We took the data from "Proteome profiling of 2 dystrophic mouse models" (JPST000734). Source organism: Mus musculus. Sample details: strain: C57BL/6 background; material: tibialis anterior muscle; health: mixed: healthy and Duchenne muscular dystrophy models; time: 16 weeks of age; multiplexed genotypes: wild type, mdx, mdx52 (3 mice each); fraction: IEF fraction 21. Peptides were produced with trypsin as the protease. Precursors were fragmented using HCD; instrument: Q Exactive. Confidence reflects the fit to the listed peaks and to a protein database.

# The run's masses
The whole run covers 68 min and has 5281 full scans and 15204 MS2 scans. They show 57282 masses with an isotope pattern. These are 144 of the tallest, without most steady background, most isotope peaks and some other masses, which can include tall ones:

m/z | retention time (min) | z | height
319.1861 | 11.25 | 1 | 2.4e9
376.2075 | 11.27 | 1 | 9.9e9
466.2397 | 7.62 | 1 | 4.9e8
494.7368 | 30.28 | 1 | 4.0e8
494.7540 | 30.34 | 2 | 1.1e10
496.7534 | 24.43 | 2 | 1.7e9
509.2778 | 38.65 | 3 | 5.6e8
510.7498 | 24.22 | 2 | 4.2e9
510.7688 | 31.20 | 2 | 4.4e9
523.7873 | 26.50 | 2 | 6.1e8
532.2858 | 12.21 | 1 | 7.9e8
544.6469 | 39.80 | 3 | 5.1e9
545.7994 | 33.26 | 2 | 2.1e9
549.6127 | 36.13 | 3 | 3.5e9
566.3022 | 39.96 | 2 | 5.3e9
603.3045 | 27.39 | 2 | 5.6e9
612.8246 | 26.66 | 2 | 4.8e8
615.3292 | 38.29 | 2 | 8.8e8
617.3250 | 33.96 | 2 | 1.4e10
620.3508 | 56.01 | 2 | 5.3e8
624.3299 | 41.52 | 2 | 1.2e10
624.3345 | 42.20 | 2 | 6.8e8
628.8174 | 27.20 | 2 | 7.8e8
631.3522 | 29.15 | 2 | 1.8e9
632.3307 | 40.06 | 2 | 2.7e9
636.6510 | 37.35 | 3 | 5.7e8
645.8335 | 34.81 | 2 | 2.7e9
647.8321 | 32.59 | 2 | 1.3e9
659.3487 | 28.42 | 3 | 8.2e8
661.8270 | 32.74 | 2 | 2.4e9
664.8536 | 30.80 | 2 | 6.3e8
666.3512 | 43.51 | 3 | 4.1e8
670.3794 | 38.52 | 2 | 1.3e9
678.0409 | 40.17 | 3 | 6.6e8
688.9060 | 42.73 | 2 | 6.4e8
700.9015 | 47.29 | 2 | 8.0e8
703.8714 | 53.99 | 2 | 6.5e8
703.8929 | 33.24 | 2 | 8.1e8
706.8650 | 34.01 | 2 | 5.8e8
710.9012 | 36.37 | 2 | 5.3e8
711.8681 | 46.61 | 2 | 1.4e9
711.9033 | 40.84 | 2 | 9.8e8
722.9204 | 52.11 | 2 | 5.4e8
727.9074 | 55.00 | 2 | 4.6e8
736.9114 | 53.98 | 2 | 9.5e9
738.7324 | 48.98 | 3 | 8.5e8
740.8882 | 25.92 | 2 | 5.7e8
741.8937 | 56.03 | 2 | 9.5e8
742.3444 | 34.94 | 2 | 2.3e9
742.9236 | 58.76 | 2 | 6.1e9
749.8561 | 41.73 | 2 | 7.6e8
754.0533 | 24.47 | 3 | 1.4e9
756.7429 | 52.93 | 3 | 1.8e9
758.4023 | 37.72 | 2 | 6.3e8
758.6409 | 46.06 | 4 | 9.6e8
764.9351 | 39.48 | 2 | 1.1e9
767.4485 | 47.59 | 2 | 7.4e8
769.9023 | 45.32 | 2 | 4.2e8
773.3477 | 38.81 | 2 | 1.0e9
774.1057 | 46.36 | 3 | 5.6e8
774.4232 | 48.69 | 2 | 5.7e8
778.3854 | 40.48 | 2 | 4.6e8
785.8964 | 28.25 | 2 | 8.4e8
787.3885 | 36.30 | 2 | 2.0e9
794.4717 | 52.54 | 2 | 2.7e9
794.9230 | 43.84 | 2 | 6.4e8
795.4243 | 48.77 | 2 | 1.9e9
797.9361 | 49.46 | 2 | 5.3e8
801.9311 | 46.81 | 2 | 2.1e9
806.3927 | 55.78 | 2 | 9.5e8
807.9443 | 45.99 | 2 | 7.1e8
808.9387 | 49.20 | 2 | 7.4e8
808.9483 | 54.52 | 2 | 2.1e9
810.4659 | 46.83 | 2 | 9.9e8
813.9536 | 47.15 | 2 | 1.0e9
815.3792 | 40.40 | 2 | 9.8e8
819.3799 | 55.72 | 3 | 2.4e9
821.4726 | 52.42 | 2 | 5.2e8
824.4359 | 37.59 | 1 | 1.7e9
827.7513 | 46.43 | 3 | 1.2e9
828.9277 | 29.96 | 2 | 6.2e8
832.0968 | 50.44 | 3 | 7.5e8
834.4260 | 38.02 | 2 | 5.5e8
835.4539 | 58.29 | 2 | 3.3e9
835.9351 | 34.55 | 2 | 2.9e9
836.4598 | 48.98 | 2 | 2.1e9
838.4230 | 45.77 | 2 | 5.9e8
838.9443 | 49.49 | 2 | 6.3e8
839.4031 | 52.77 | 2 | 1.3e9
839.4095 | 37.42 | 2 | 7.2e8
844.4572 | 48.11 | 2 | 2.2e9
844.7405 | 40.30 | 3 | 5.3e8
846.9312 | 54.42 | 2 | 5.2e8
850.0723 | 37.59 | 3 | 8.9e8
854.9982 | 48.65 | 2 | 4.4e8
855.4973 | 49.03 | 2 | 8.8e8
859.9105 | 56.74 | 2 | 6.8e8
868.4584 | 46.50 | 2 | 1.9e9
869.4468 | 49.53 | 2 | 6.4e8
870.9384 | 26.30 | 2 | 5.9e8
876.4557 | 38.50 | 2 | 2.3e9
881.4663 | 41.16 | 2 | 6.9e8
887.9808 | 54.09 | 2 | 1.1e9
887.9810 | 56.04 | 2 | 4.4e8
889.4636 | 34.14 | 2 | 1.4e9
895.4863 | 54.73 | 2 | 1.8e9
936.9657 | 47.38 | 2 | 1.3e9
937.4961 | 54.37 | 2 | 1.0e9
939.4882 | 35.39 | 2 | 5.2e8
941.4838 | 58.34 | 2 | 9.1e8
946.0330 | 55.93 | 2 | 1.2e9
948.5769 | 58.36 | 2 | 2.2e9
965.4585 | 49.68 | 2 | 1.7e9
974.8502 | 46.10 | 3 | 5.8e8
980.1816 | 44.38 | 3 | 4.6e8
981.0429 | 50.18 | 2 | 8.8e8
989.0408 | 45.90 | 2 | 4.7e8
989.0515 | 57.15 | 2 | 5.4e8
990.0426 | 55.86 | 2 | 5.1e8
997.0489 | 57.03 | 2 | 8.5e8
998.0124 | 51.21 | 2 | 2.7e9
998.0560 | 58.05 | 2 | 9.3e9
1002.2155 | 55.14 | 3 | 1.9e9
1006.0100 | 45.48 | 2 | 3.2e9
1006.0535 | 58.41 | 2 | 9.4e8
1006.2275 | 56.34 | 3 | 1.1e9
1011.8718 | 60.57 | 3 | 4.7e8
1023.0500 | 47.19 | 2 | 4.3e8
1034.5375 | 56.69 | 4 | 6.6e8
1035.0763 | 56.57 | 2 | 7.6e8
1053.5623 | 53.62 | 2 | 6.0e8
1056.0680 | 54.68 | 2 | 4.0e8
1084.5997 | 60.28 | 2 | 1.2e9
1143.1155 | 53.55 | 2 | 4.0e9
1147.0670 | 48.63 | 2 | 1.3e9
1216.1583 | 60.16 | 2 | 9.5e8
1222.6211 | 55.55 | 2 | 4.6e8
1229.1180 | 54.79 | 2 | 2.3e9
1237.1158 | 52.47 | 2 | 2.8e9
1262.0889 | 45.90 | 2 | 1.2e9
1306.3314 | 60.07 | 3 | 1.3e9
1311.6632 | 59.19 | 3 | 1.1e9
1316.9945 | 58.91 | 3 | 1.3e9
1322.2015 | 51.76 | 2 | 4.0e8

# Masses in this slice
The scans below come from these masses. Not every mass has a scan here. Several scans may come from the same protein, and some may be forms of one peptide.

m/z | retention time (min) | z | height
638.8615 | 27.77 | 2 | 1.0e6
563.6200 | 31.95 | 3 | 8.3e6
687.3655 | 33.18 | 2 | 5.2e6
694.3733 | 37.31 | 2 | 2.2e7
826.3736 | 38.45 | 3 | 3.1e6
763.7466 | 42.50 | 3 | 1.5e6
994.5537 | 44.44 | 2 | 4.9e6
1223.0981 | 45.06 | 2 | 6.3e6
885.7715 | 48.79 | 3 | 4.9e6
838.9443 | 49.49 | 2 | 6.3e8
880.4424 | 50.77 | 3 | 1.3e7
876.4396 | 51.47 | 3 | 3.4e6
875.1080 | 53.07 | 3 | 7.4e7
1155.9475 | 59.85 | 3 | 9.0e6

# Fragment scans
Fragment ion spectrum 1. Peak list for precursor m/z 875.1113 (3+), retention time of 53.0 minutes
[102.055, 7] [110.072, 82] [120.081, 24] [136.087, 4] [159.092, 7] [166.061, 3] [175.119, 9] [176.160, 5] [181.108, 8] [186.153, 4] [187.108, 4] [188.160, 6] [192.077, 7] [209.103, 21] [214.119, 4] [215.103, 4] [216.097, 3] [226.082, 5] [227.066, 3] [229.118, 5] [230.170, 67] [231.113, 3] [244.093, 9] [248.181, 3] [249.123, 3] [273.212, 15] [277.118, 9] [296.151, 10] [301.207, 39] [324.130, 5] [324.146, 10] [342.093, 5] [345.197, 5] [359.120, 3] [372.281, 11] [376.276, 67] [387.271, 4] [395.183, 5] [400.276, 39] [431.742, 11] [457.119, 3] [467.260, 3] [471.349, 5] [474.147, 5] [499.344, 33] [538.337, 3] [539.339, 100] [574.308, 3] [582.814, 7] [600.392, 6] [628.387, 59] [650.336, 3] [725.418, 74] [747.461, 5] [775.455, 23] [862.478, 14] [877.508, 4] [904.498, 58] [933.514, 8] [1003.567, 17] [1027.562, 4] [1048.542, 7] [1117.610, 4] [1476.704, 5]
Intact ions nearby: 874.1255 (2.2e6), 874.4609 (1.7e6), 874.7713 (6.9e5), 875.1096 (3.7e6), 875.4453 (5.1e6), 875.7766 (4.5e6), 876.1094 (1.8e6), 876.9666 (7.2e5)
Likeliest peptide: [TMT6plex]-AVVEFEVNEDDVDAHWYK[TMT6plex] (prob. 0.99)
Peak annotations: 102.055 is imm. E, 110.072 is imm. H, 120.081 is imm. F, 159.092 is imm. W, 181.108 is AH-CO internal, 187.108 is DV-CO internal, 209.103 is AH internal, 214.119 is VN internal, 215.103 is DV internal, 216.097 is NE-CO internal, 226.082 is NE-H2O internal, 229.118 is VE internal, 230.170 is cleaved tag, 244.093 is NE internal, 249.123 is EF-CO internal, 273.212 is a1, 277.118 is EF internal, 296.151 is HW-CO internal, 301.207 is b1, 324.130 is DAH internal, 324.146 is HW internal, 359.120 is NED internal, 372.281 is a2, 376.276 is y1, 395.183 is AHW internal, 400.276 is b2, 431.742 is y4++, 467.260 is y5++, 471.349 is a3, 474.147 is NEDD internal, 499.344 is b3, 539.339 is y2, 574.308 is y7++, 600.392 is a4, 628.387 is b4, 725.418 is y3, 747.461 is a5, 775.455 is b5, 862.478 is y4, 904.498 is b6, 933.514 is y5, 1003.567 is b7, 1048.542 is y6, 1117.610 is b8, 1476.704 is b11

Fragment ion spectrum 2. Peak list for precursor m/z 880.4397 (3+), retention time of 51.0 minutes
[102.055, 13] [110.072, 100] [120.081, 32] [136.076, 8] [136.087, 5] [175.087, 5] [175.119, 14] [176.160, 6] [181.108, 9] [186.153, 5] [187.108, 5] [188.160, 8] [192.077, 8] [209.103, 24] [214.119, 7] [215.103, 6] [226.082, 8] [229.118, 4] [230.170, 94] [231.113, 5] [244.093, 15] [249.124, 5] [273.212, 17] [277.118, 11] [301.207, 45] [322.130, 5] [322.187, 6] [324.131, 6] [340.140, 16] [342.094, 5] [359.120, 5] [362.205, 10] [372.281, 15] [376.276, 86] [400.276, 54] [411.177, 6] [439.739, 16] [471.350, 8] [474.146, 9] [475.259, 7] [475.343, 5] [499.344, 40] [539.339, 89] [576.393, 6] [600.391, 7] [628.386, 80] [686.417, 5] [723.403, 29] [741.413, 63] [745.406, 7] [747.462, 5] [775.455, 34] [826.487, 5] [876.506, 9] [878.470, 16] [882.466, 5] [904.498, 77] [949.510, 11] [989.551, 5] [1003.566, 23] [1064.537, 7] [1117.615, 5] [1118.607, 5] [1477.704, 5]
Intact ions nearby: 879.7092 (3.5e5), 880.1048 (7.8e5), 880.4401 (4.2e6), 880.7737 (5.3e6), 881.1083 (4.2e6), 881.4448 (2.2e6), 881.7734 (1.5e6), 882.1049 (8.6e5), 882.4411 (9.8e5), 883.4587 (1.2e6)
Compared with scan 1, this peptide measures about 15.99 Da heavier. Shared peaks include scan 1's b3, b4, b5, b6, b7, b8, y1 and y2. Shifted by that mass, divided by the ion's charge: scan 1's y3 to 741.413, y4 to 878.470, y4++ to 439.739, y5 to 949.510, y5++ to 475.259.
Likeliest peptide: [TMT6plex]-AVVEFEVNEDDVDAHW[Oxidation]YK[TMT6plex] (prob. 0.75)
Peak annotations: 102.055 is imm. E, 110.072 is imm. H, 120.081 is imm. F, 136.076 is imm. Y, 181.108 is AH-CO internal, 187.108 is DV-CO internal, 209.103 is AH internal, 214.119 is VN internal, 215.103 is DV internal, 226.082 is NE-H2O internal, 229.118 is VE internal, 230.170 is cleaved tag, 244.093 is NE internal, 249.124 is EF-CO internal, 273.212 is a1, 277.118 is EF internal, 301.207 is b1, 324.131 is DAH internal, 340.140 is HW[Oxidation] internal, 359.120 is NED internal, 372.281 is a2, 376.276 is y1, 400.276 is b2, 411.177 is AHW[Oxidation] internal, 439.739 is y4++, 471.350 is a3, 474.146 is NEDD internal, 475.259 is y5++, 499.344 is b3, 539.339 is y2, 600.391 is a4, 628.386 is b4, 723.403 is y3-H2O, 741.413 is y3, 747.462 is a5, 775.455 is b5, 876.506 is a6, 878.470 is y4, 904.498 is b6, 949.510 is y5, 1003.566 is b7, 1064.537 is y6, 1117.615 is b8

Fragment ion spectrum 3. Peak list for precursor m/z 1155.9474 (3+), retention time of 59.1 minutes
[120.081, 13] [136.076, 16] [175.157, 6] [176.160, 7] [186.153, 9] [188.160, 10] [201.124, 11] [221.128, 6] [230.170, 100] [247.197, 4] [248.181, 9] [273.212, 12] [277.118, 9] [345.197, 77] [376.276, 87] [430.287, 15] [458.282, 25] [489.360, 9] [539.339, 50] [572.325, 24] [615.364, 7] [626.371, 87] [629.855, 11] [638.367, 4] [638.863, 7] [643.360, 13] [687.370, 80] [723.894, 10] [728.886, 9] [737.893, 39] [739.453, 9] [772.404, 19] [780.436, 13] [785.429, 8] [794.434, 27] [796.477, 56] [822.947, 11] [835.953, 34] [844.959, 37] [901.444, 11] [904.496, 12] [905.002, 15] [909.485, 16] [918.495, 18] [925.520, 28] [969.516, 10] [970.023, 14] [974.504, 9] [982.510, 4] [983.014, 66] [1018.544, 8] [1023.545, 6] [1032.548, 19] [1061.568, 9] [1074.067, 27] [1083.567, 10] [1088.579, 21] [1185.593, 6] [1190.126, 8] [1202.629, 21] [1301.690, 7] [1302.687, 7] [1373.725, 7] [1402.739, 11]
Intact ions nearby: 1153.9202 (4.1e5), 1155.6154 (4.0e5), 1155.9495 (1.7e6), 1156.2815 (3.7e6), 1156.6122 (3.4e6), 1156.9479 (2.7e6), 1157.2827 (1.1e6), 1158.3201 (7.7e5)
Likeliest peptide: [TMT6plex]-DINAEEK[TMT6plex]DTITFEVTVNYEGISYK[TMT6plex] (prob. 0.99)
Peak annotations: 120.081 is imm. F, 136.076 is imm. Y, 201.124 is VT internal, 230.170 is cleaved tag, 277.118 is FE internal, 345.197 is b1, 376.276 is y1, 430.287 is a2, 458.282 is b2, 539.339 is y2, 572.325 is b3, 615.364 is a4, 626.371 is y3, 629.855 is b7++, 643.360 is b4, 687.370 is b8++, 728.886 is b9-H2O++, 737.893 is b9++, 739.453 is y4, 772.404 is b5, 785.429 is b10-H2O++, 794.434 is b10++, 796.477 is y5, 835.953 is b11-H2O++, 844.959 is b11++, 901.444 is b6, 909.485 is b12-H2O++, 918.495 is b12++, 925.520 is y6, 974.504 is b13-NH3++, 983.014 is b13++, 1023.545 is b14-H2O++, 1032.548 is b14++, 1074.067 is b15-H2O++, 1088.579 is y7, 1185.593 is y8-NH3, 1202.629 is y8, 1301.690 is y9, 1302.687 is y9 M+1, 1373.725 is b8, 1402.739 is y10

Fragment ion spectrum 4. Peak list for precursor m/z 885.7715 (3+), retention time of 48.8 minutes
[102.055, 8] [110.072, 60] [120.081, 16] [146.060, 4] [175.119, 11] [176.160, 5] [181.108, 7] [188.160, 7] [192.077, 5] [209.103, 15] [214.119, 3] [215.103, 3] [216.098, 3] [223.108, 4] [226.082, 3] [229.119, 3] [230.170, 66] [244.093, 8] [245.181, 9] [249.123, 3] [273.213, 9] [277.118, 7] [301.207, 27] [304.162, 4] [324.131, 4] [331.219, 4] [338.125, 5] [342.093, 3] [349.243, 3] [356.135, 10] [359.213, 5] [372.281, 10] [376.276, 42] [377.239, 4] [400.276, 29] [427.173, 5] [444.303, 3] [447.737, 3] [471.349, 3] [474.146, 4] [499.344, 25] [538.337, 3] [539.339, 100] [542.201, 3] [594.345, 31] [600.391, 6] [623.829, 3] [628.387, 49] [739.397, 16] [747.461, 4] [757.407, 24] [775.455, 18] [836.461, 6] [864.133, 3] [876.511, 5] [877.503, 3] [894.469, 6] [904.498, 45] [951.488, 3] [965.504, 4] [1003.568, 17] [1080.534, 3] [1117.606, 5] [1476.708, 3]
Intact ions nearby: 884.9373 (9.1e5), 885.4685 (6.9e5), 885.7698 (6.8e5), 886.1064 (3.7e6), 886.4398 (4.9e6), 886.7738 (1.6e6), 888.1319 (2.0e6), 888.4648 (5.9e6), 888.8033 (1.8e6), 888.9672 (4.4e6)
Relative to scan 1, the neutral mass is about 31.98 Da heavier. Shared peaks include scan 1's b4, b5, b6, b7, b8, b11, y1 and y2. Moved by the same mass, divided by the ion's charge: that scan's y3 to 757.407, y4 to 894.469, y4++ to 447.737, y5 to 965.504, y6 to 1080.534.
Likeliest peptide: [TMT6plex]-AVVEFEVNEDDVDAHW[Dioxidation]YK[TMT6plex] (prob. 0.90)
Peak annotations: 102.055 is imm. E, 110.072 is imm. H, 120.081 is imm. F, 181.108 is AH-CO internal, 209.103 is AH internal, 214.119 is VN internal, 215.103 is DV internal, 216.098 is NE-CO internal, 226.082 is NE-H2O internal, 229.119 is VE internal, 230.170 is cleaved tag, 244.093 is NE internal, 249.123 is EF-CO internal, 273.213 is a1, 277.118 is EF internal, 301.207 is b1, 324.131 is DAH internal, 356.135 is HW[Dioxidation] internal, 372.281 is a2, 376.276 is y1, 400.276 is b2, 427.173 is AHW[Dioxidation] internal, 447.737 is y4++, 471.349 is a3, 474.146 is NEDD internal, 499.344 is b3, 539.339 is y2, 542.201 is DAHW[Dioxidation] internal, 600.391 is a4, 628.387 is b4, 739.397 is y3-H2O, 747.461 is a5, 757.407 is y3, 775.455 is b5, 894.469 is y4, 904.498 is b6, 965.504 is y5, 1003.568 is b7, 1080.534 is y6, 1117.606 is b8, 1476.708 is b11

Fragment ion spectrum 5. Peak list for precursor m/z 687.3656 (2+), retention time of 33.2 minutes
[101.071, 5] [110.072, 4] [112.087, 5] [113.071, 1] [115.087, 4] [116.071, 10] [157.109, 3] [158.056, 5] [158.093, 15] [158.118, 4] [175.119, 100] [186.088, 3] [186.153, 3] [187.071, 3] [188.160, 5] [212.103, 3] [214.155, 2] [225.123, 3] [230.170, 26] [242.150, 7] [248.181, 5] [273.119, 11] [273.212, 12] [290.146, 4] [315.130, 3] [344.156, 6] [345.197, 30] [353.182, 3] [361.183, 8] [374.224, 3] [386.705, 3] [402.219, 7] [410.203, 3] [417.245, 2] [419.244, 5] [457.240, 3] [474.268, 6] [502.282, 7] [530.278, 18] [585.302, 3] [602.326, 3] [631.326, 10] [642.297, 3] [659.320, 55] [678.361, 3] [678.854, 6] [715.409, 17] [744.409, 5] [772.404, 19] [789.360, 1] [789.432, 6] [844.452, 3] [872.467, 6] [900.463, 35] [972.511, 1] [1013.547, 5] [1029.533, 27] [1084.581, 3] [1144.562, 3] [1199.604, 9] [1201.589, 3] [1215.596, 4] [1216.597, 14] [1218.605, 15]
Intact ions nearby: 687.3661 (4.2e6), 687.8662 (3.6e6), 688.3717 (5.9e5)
Likeliest peptide: [TMT6plex]-DGQELQIADR (prob. 0.99)
Peak annotations: 101.071 is imm. Q, 112.087 is imm. R-NH3, 157.109 is y1-H2O, 158.093 is y1-NH3, 175.119 is y1, 186.088 is GQ internal, 187.071 is AD internal, 214.155 is LQ-CO internal, 230.170 is cleaved tag, 242.150 is LQ internal, 273.119 is y2-NH3, 290.146 is y2, 315.130 is GQE internal, 344.156 is y3-NH3, 345.197 is b1, 361.183 is y3, 374.224 is a2, 402.219 is b2, 457.240 is y4-NH3, 474.268 is y4, 502.282 is a3, 530.278 is b3, 585.302 is y5-NH3, 602.326 is y5, 631.326 is a4, 642.297 is b4-NH3, 659.320 is b4, 678.361 is p-H2O++, 678.854 is p-NH3++, 715.409 is y6, 744.409 is a5, 772.404 is b5, 844.452 is y7, 872.467 is a6, 900.463 is b6, 972.511 is y8, 1013.547 is b7, 1029.533 is y9, 1084.581 is b8, 1199.604 is b9

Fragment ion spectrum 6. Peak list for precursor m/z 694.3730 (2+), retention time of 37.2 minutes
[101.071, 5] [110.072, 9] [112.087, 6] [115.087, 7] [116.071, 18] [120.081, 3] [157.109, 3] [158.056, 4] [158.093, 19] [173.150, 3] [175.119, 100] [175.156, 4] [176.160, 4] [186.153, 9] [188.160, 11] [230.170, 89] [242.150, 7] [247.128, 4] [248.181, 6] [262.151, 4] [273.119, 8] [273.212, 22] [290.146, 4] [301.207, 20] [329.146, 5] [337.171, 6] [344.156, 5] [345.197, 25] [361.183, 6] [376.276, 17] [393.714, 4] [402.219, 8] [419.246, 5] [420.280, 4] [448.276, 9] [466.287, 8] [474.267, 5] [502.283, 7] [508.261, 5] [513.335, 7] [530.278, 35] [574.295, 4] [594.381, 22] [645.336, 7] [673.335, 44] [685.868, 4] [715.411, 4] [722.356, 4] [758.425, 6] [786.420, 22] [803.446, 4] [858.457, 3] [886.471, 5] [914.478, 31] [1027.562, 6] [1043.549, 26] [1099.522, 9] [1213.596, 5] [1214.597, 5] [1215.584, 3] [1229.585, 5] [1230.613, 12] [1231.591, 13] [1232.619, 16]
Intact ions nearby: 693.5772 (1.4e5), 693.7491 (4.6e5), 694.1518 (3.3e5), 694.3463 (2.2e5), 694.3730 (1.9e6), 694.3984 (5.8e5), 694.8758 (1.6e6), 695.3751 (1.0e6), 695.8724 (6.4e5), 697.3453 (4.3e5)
Against scan 5, this peptide measures about 14.01 Da heavier. Recurring here: scan 5's b1, b2, b3, y1, y2, y3, y4 and y6. Shifted by that mass: that scan's b4 to 673.335, b5 to 786.420, b6 to 914.478, b7 to 1027.562, y9 to 1043.549.
Likeliest peptide: [TMT6plex]-DGQE[Methyl]LQIADR (prob. 0.90)
Peak annotations: 101.071 is imm. Q, 112.087 is imm. R-NH3, 157.109 is y1-H2O, 158.093 is y1-NH3, 175.119 is y1, 230.170 is cleaved tag, 242.150 is LQ internal, 273.119 is y2-NH3, 290.146 is y2, 329.146 is GQE[Methyl] internal, 344.156 is y3-NH3, 345.197 is b1, 361.183 is y3, 402.219 is b2, 474.267 is y4, 502.283 is a3, 530.278 is b3, 673.335 is b4, 715.411 is y6, 758.425 is a5, 786.420 is b5, 914.478 is b6, 1027.562 is b7, 1043.549 is y9

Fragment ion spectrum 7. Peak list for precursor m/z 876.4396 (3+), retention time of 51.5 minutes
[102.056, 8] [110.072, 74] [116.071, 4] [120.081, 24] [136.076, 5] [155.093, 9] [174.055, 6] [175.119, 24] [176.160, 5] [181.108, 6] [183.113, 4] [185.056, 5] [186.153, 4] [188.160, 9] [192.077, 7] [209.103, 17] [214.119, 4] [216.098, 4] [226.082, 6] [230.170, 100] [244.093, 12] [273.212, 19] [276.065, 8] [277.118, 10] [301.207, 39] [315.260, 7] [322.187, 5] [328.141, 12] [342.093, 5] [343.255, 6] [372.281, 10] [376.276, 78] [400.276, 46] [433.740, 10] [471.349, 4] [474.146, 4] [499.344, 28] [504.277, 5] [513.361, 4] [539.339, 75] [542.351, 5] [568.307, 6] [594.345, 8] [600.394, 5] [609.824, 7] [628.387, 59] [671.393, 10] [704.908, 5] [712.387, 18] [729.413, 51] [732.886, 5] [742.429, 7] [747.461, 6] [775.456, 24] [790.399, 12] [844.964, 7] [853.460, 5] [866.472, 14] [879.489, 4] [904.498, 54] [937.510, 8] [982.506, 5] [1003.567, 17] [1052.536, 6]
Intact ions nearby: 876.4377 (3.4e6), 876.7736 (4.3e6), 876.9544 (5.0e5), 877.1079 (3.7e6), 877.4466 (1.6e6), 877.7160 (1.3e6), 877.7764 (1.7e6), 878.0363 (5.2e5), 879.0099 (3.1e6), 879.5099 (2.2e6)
Against scan 1, this peptide measures about 3.98 Da heavier. Recurring here: scan 1's b2, b3, b4, b5, b6, b7, y1 and y2. Moved by the same mass, divided by the ion's charge: that scan's y3 to 729.413, y4 to 866.472, y4++ to 433.740, y5 to 937.510, y6 to 1052.536.
Likeliest peptide: [TMT6plex]-AVVEFEVNEDDVDAHW[Trp->Kynurenin]YK[TMT6plex] (prob. 0.90)
Peak annotations: 102.056 is imm. E, 110.072 is imm. H, 120.081 is imm. F, 136.076 is imm. Y, 181.108 is AH-CO internal, 209.103 is AH internal, 214.119 is VN internal, 216.098 is NE-CO internal, 226.082 is NE-H2O internal, 230.170 is cleaved tag, 244.093 is NE internal, 273.212 is a1, 277.118 is EF internal, 301.207 is b1, 328.141 is HW[Trp->Kynurenin] internal, 372.281 is a2, 376.276 is y1, 400.276 is b2, 433.740 is y4++, 471.349 is a3, 474.146 is NEDD internal, 499.344 is b3, 539.339 is y2, 600.394 is a4, 628.387 is b4, 712.387 is y3-NH3, 729.413 is y3, 747.461 is a5, 775.456 is b5, 866.472 is y4, 904.498 is b6, 937.510 is y5, 1003.567 is b7, 1052.536 is y6

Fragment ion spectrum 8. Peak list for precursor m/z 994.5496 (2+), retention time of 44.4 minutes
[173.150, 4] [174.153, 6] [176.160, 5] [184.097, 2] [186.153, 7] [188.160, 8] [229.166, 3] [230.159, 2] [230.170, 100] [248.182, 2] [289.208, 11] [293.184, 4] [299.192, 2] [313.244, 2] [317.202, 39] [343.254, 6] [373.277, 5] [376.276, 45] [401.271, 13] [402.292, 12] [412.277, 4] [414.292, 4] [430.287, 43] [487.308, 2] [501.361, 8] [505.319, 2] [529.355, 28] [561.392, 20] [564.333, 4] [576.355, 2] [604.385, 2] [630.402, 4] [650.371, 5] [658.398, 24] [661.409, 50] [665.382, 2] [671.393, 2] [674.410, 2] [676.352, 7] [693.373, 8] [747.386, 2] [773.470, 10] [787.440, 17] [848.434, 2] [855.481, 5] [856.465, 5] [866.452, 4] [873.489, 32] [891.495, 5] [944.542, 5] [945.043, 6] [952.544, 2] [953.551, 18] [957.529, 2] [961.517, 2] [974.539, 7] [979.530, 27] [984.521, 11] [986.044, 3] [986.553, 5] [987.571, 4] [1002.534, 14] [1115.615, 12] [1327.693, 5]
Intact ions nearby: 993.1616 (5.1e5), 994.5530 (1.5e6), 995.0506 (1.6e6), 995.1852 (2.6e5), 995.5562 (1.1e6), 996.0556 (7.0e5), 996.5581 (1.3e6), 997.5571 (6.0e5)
Likeliest peptide: [TMT6plex]-SLVEESQLPDGK[Succinyl]K[TMT6plex] (prob. 0.90)
Peak annotations: 230.170 is cleaved tag, 289.208 is a1, 317.202 is b1, 376.276 is y1, 402.292 is a2, 412.277 is b2-H2O, 430.287 is b2, 501.361 is a3, 529.355 is b3, 604.385 is y2, 630.402 is a4, 658.398 is b4, 661.409 is y3, 787.440 is b5, 855.481 is y5-H2O, 856.465 is b6-H2O, 873.489 is y5, 974.539 is a7, 984.521 is b7-H2O, 986.044 is p-NH3++, 986.553 is p-NH3++ M+1, 1002.534 is b7, 1115.615 is b8, 1327.693 is b10

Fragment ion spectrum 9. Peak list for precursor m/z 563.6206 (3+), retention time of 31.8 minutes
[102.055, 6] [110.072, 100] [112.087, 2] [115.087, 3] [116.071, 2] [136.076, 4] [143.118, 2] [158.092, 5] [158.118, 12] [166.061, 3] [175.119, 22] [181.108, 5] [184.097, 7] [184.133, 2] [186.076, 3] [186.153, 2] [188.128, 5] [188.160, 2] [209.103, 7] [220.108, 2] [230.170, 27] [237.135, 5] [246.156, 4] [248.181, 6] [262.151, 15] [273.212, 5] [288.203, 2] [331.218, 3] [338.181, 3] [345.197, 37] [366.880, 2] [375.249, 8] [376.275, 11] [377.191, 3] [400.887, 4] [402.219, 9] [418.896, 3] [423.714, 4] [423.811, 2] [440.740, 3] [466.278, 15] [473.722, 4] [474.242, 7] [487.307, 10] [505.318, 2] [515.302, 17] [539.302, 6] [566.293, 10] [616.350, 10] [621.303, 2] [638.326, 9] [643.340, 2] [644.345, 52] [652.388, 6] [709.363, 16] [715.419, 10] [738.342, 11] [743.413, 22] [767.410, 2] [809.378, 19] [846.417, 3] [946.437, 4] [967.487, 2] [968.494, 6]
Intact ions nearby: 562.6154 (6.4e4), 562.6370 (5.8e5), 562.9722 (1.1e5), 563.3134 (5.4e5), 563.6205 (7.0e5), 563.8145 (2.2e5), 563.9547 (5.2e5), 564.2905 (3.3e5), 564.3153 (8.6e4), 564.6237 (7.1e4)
Likeliest peptide: [TMT6plex]-DGIEVHAGDK[Succinyl]YR (prob. 0.70)
Peak annotations: 102.055 is imm. E, 110.072 is imm. H, 112.087 is imm. R-NH3, 136.076 is imm. Y, 158.092 is y1-NH3, 175.119 is y1, 181.108 is HA-CO internal, 209.103 is HA internal, 230.170 is cleaved tag, 237.135 is VH internal, 338.181 is y2, 345.197 is b1, 402.219 is b2, 440.740 is b6++, 473.722 is y7++, 487.307 is a3, 515.302 is b3, 566.293 is y3, 616.350 is a4, 644.345 is b4, 715.419 is a5, 738.342 is y5, 743.413 is b5, 809.378 is y6, 946.437 is y7

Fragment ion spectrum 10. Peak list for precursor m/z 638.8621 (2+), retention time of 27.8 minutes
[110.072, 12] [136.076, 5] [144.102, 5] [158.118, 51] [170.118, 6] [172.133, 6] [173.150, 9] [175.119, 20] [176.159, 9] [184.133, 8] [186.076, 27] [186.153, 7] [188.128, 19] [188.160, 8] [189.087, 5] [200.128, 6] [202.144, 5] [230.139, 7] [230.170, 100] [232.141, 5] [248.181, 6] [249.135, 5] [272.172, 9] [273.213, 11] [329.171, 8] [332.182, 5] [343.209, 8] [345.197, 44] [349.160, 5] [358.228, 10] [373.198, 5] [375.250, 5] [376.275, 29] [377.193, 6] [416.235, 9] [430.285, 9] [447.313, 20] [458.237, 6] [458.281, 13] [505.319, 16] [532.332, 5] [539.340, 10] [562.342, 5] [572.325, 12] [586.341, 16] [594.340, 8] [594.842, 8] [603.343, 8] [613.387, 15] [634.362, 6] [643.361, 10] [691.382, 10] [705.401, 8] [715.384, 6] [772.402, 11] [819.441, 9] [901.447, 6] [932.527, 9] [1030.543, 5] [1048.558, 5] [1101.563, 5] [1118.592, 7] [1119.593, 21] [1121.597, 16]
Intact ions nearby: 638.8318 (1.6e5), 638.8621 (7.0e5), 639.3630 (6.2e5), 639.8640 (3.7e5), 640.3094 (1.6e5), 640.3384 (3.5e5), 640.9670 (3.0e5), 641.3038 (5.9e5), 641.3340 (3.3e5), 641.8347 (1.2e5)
Against scan 3, this peptide measures about 2189.11 Da lighter. The peaks in common include that scan's b1, b2, b3, b4, b5, b6 and y1.
Likeliest peptide: [TMT6plex]-DINAEEK[TMT6plex] (prob. 0.98)
Peak annotations: 230.170 is cleaved tag, 345.197 is b1, 376.275 is y1, 430.285 is a2, 458.281 is b2, 505.319 is y2, 572.325 is b3, 634.362 is y3, 643.361 is b4, 705.401 is y4, 772.402 is b5, 819.441 is y5, 901.447 is b6, 932.527 is y6

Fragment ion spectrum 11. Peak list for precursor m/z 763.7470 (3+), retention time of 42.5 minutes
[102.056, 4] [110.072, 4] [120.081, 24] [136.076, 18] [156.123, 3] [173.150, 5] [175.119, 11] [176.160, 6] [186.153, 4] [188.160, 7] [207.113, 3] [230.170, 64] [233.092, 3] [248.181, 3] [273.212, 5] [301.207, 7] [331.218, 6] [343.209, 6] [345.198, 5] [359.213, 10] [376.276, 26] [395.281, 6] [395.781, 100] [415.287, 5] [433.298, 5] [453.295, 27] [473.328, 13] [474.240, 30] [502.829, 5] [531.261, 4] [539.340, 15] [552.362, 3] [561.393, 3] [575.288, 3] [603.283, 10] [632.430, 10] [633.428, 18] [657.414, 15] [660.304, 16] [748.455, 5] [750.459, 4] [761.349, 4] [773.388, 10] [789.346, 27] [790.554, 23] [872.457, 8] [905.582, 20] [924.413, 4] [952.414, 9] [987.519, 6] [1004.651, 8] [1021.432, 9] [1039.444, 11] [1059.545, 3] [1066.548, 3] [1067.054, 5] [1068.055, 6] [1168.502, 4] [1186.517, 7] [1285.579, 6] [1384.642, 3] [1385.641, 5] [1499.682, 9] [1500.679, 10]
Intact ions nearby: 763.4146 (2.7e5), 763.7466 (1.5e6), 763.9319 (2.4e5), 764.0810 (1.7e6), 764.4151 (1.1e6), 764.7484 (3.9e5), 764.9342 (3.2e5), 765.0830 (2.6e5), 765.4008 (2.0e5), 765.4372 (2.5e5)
Likeliest peptide: [TMT6plex]-EDQ[Deamidated]GEYSFVVDGK[TMT6plex]K[TMT6plex] (prob. 0.98)
Peak annotations: 102.056 is imm. E, 120.081 is imm. F, 136.076 is imm. Y, 230.170 is cleaved tag, 331.218 is a1, 359.213 is b1, 376.276 is y1, 395.781 is y3++, 415.287 is GK[TMT6plex] internal, 453.295 is y4++, 474.240 is b2, 502.829 is y5++, 552.362 is y6++, 575.288 is a3, 603.283 is b3, 660.304 is b4, 761.349 is a5, 789.346 is b5, 790.554 is y3, 905.582 is y4, 924.413 is a6, 952.414 is b6, 1004.651 is y5, 1021.432 is b7-H2O, 1039.444 is b7, 1168.502 is b8-H2O, 1186.517 is b8, 1285.579 is b9, 1384.642 is b10, 1385.641 is b10 M+1, 1499.682 is b11, 1500.679 is b11 M+1

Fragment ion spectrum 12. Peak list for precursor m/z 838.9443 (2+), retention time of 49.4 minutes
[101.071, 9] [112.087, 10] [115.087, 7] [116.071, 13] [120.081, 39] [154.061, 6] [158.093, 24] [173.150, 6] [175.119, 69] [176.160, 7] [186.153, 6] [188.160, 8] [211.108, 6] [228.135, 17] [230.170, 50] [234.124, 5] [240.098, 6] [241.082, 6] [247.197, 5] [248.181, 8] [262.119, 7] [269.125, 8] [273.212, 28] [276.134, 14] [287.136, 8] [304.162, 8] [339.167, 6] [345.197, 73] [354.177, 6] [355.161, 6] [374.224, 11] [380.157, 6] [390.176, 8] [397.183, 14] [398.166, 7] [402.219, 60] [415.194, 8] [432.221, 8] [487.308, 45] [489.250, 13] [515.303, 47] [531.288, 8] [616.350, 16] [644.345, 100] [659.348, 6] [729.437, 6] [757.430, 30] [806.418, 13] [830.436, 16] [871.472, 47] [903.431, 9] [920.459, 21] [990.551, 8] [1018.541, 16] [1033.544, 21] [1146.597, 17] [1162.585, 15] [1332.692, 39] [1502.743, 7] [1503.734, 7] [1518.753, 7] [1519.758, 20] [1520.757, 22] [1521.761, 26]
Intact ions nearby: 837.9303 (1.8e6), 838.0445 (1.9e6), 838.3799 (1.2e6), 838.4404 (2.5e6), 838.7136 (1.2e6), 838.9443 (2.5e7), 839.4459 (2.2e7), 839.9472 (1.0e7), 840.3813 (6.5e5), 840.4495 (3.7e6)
Likeliest peptide: [TMT6plex]-DGIEINFQVQER (prob. 0.99)
Peak annotations: 101.071 is imm. Q, 112.087 is imm. R-NH3, 120.081 is imm. F, 158.093 is y1-NH3, 175.119 is y1, 228.135 is IN internal, 230.170 is cleaved tag, 234.124 is NF-CO internal, 262.119 is NF internal, 276.134 is FQ internal, 287.136 is y2-NH3, 304.162 is y2, 345.197 is b1, 374.224 is a2, 390.176 is NFQ internal, 402.219 is b2, 415.194 is y3-NH3, 432.221 is y3, 487.308 is a3, 515.303 is b3, 531.288 is y4, 616.350 is a4, 644.345 is b4, 659.348 is y5, 729.437 is a5, 757.430 is b5, 806.418 is y6, 830.436 is p-NH3++, 871.472 is b6, 903.431 is y7-NH3, 920.459 is y7, 990.551 is a7, 1018.541 is b7, 1033.544 is y8, 1146.597 is b8, 1162.585 is y9, 1332.692 is y11

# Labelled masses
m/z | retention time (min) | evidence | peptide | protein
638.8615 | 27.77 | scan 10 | [TMT6plex]-DINAEEK[TMT6plex] | Ttn (or a close relative)
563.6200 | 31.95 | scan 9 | [TMT6plex]-DGIEVHAGDK[Succinyl]YR (uncertain) | Ttn, if the peptide is right
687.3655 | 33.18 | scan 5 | [TMT6plex]-DGQELQIADR | Ttn
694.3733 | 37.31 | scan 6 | [TMT6plex]-DGQE[Methyl]LQIADR | Ttn
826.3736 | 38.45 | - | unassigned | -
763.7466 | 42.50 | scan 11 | [TMT6plex]-EDQ[Deamidated]GEYSFVVDGK[TMT6plex]K[TMT6plex] | Ttn
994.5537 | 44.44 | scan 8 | [TMT6plex]-SLVEESQLPDGK[Succinyl]K[TMT6plex] | Ttn
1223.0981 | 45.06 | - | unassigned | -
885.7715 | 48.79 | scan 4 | [TMT6plex]-AVVEFEVNEDDVDAHW[Dioxidation]YK[TMT6plex] | Ttn
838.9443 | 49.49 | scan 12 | [TMT6plex]-DGIEINFQVQER | Ttn
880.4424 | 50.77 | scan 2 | [TMT6plex]-AVVEFEVNEDDVDAHW[Oxidation]YK[TMT6plex] (uncertain) | Ttn, if the peptide is right
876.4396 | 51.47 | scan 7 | [TMT6plex]-AVVEFEVNEDDVDAHW[Trp->Kynurenin]YK[TMT6plex] | Ttn
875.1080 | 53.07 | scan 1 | [TMT6plex]-AVVEFEVNEDDVDAHWYK[TMT6plex] | Ttn
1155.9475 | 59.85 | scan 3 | [TMT6plex]-DINAEEK[TMT6plex]DTITFEVTVNYEGISYK[TMT6plex] | Ttn

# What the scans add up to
- Scans 1, 3, 4, 5, 6, 7, 8, 10, 11 and 12: 7 peptides of Titin (Ttn, A2ASS6). These scans cover residues 1805-1817, 2337-2350, 2983-3006, 3099-3108 and 3170-3199 of its 35213 residues. 1 of the peptides could also come from a close relative. Scans 2 and 9 may belong here too.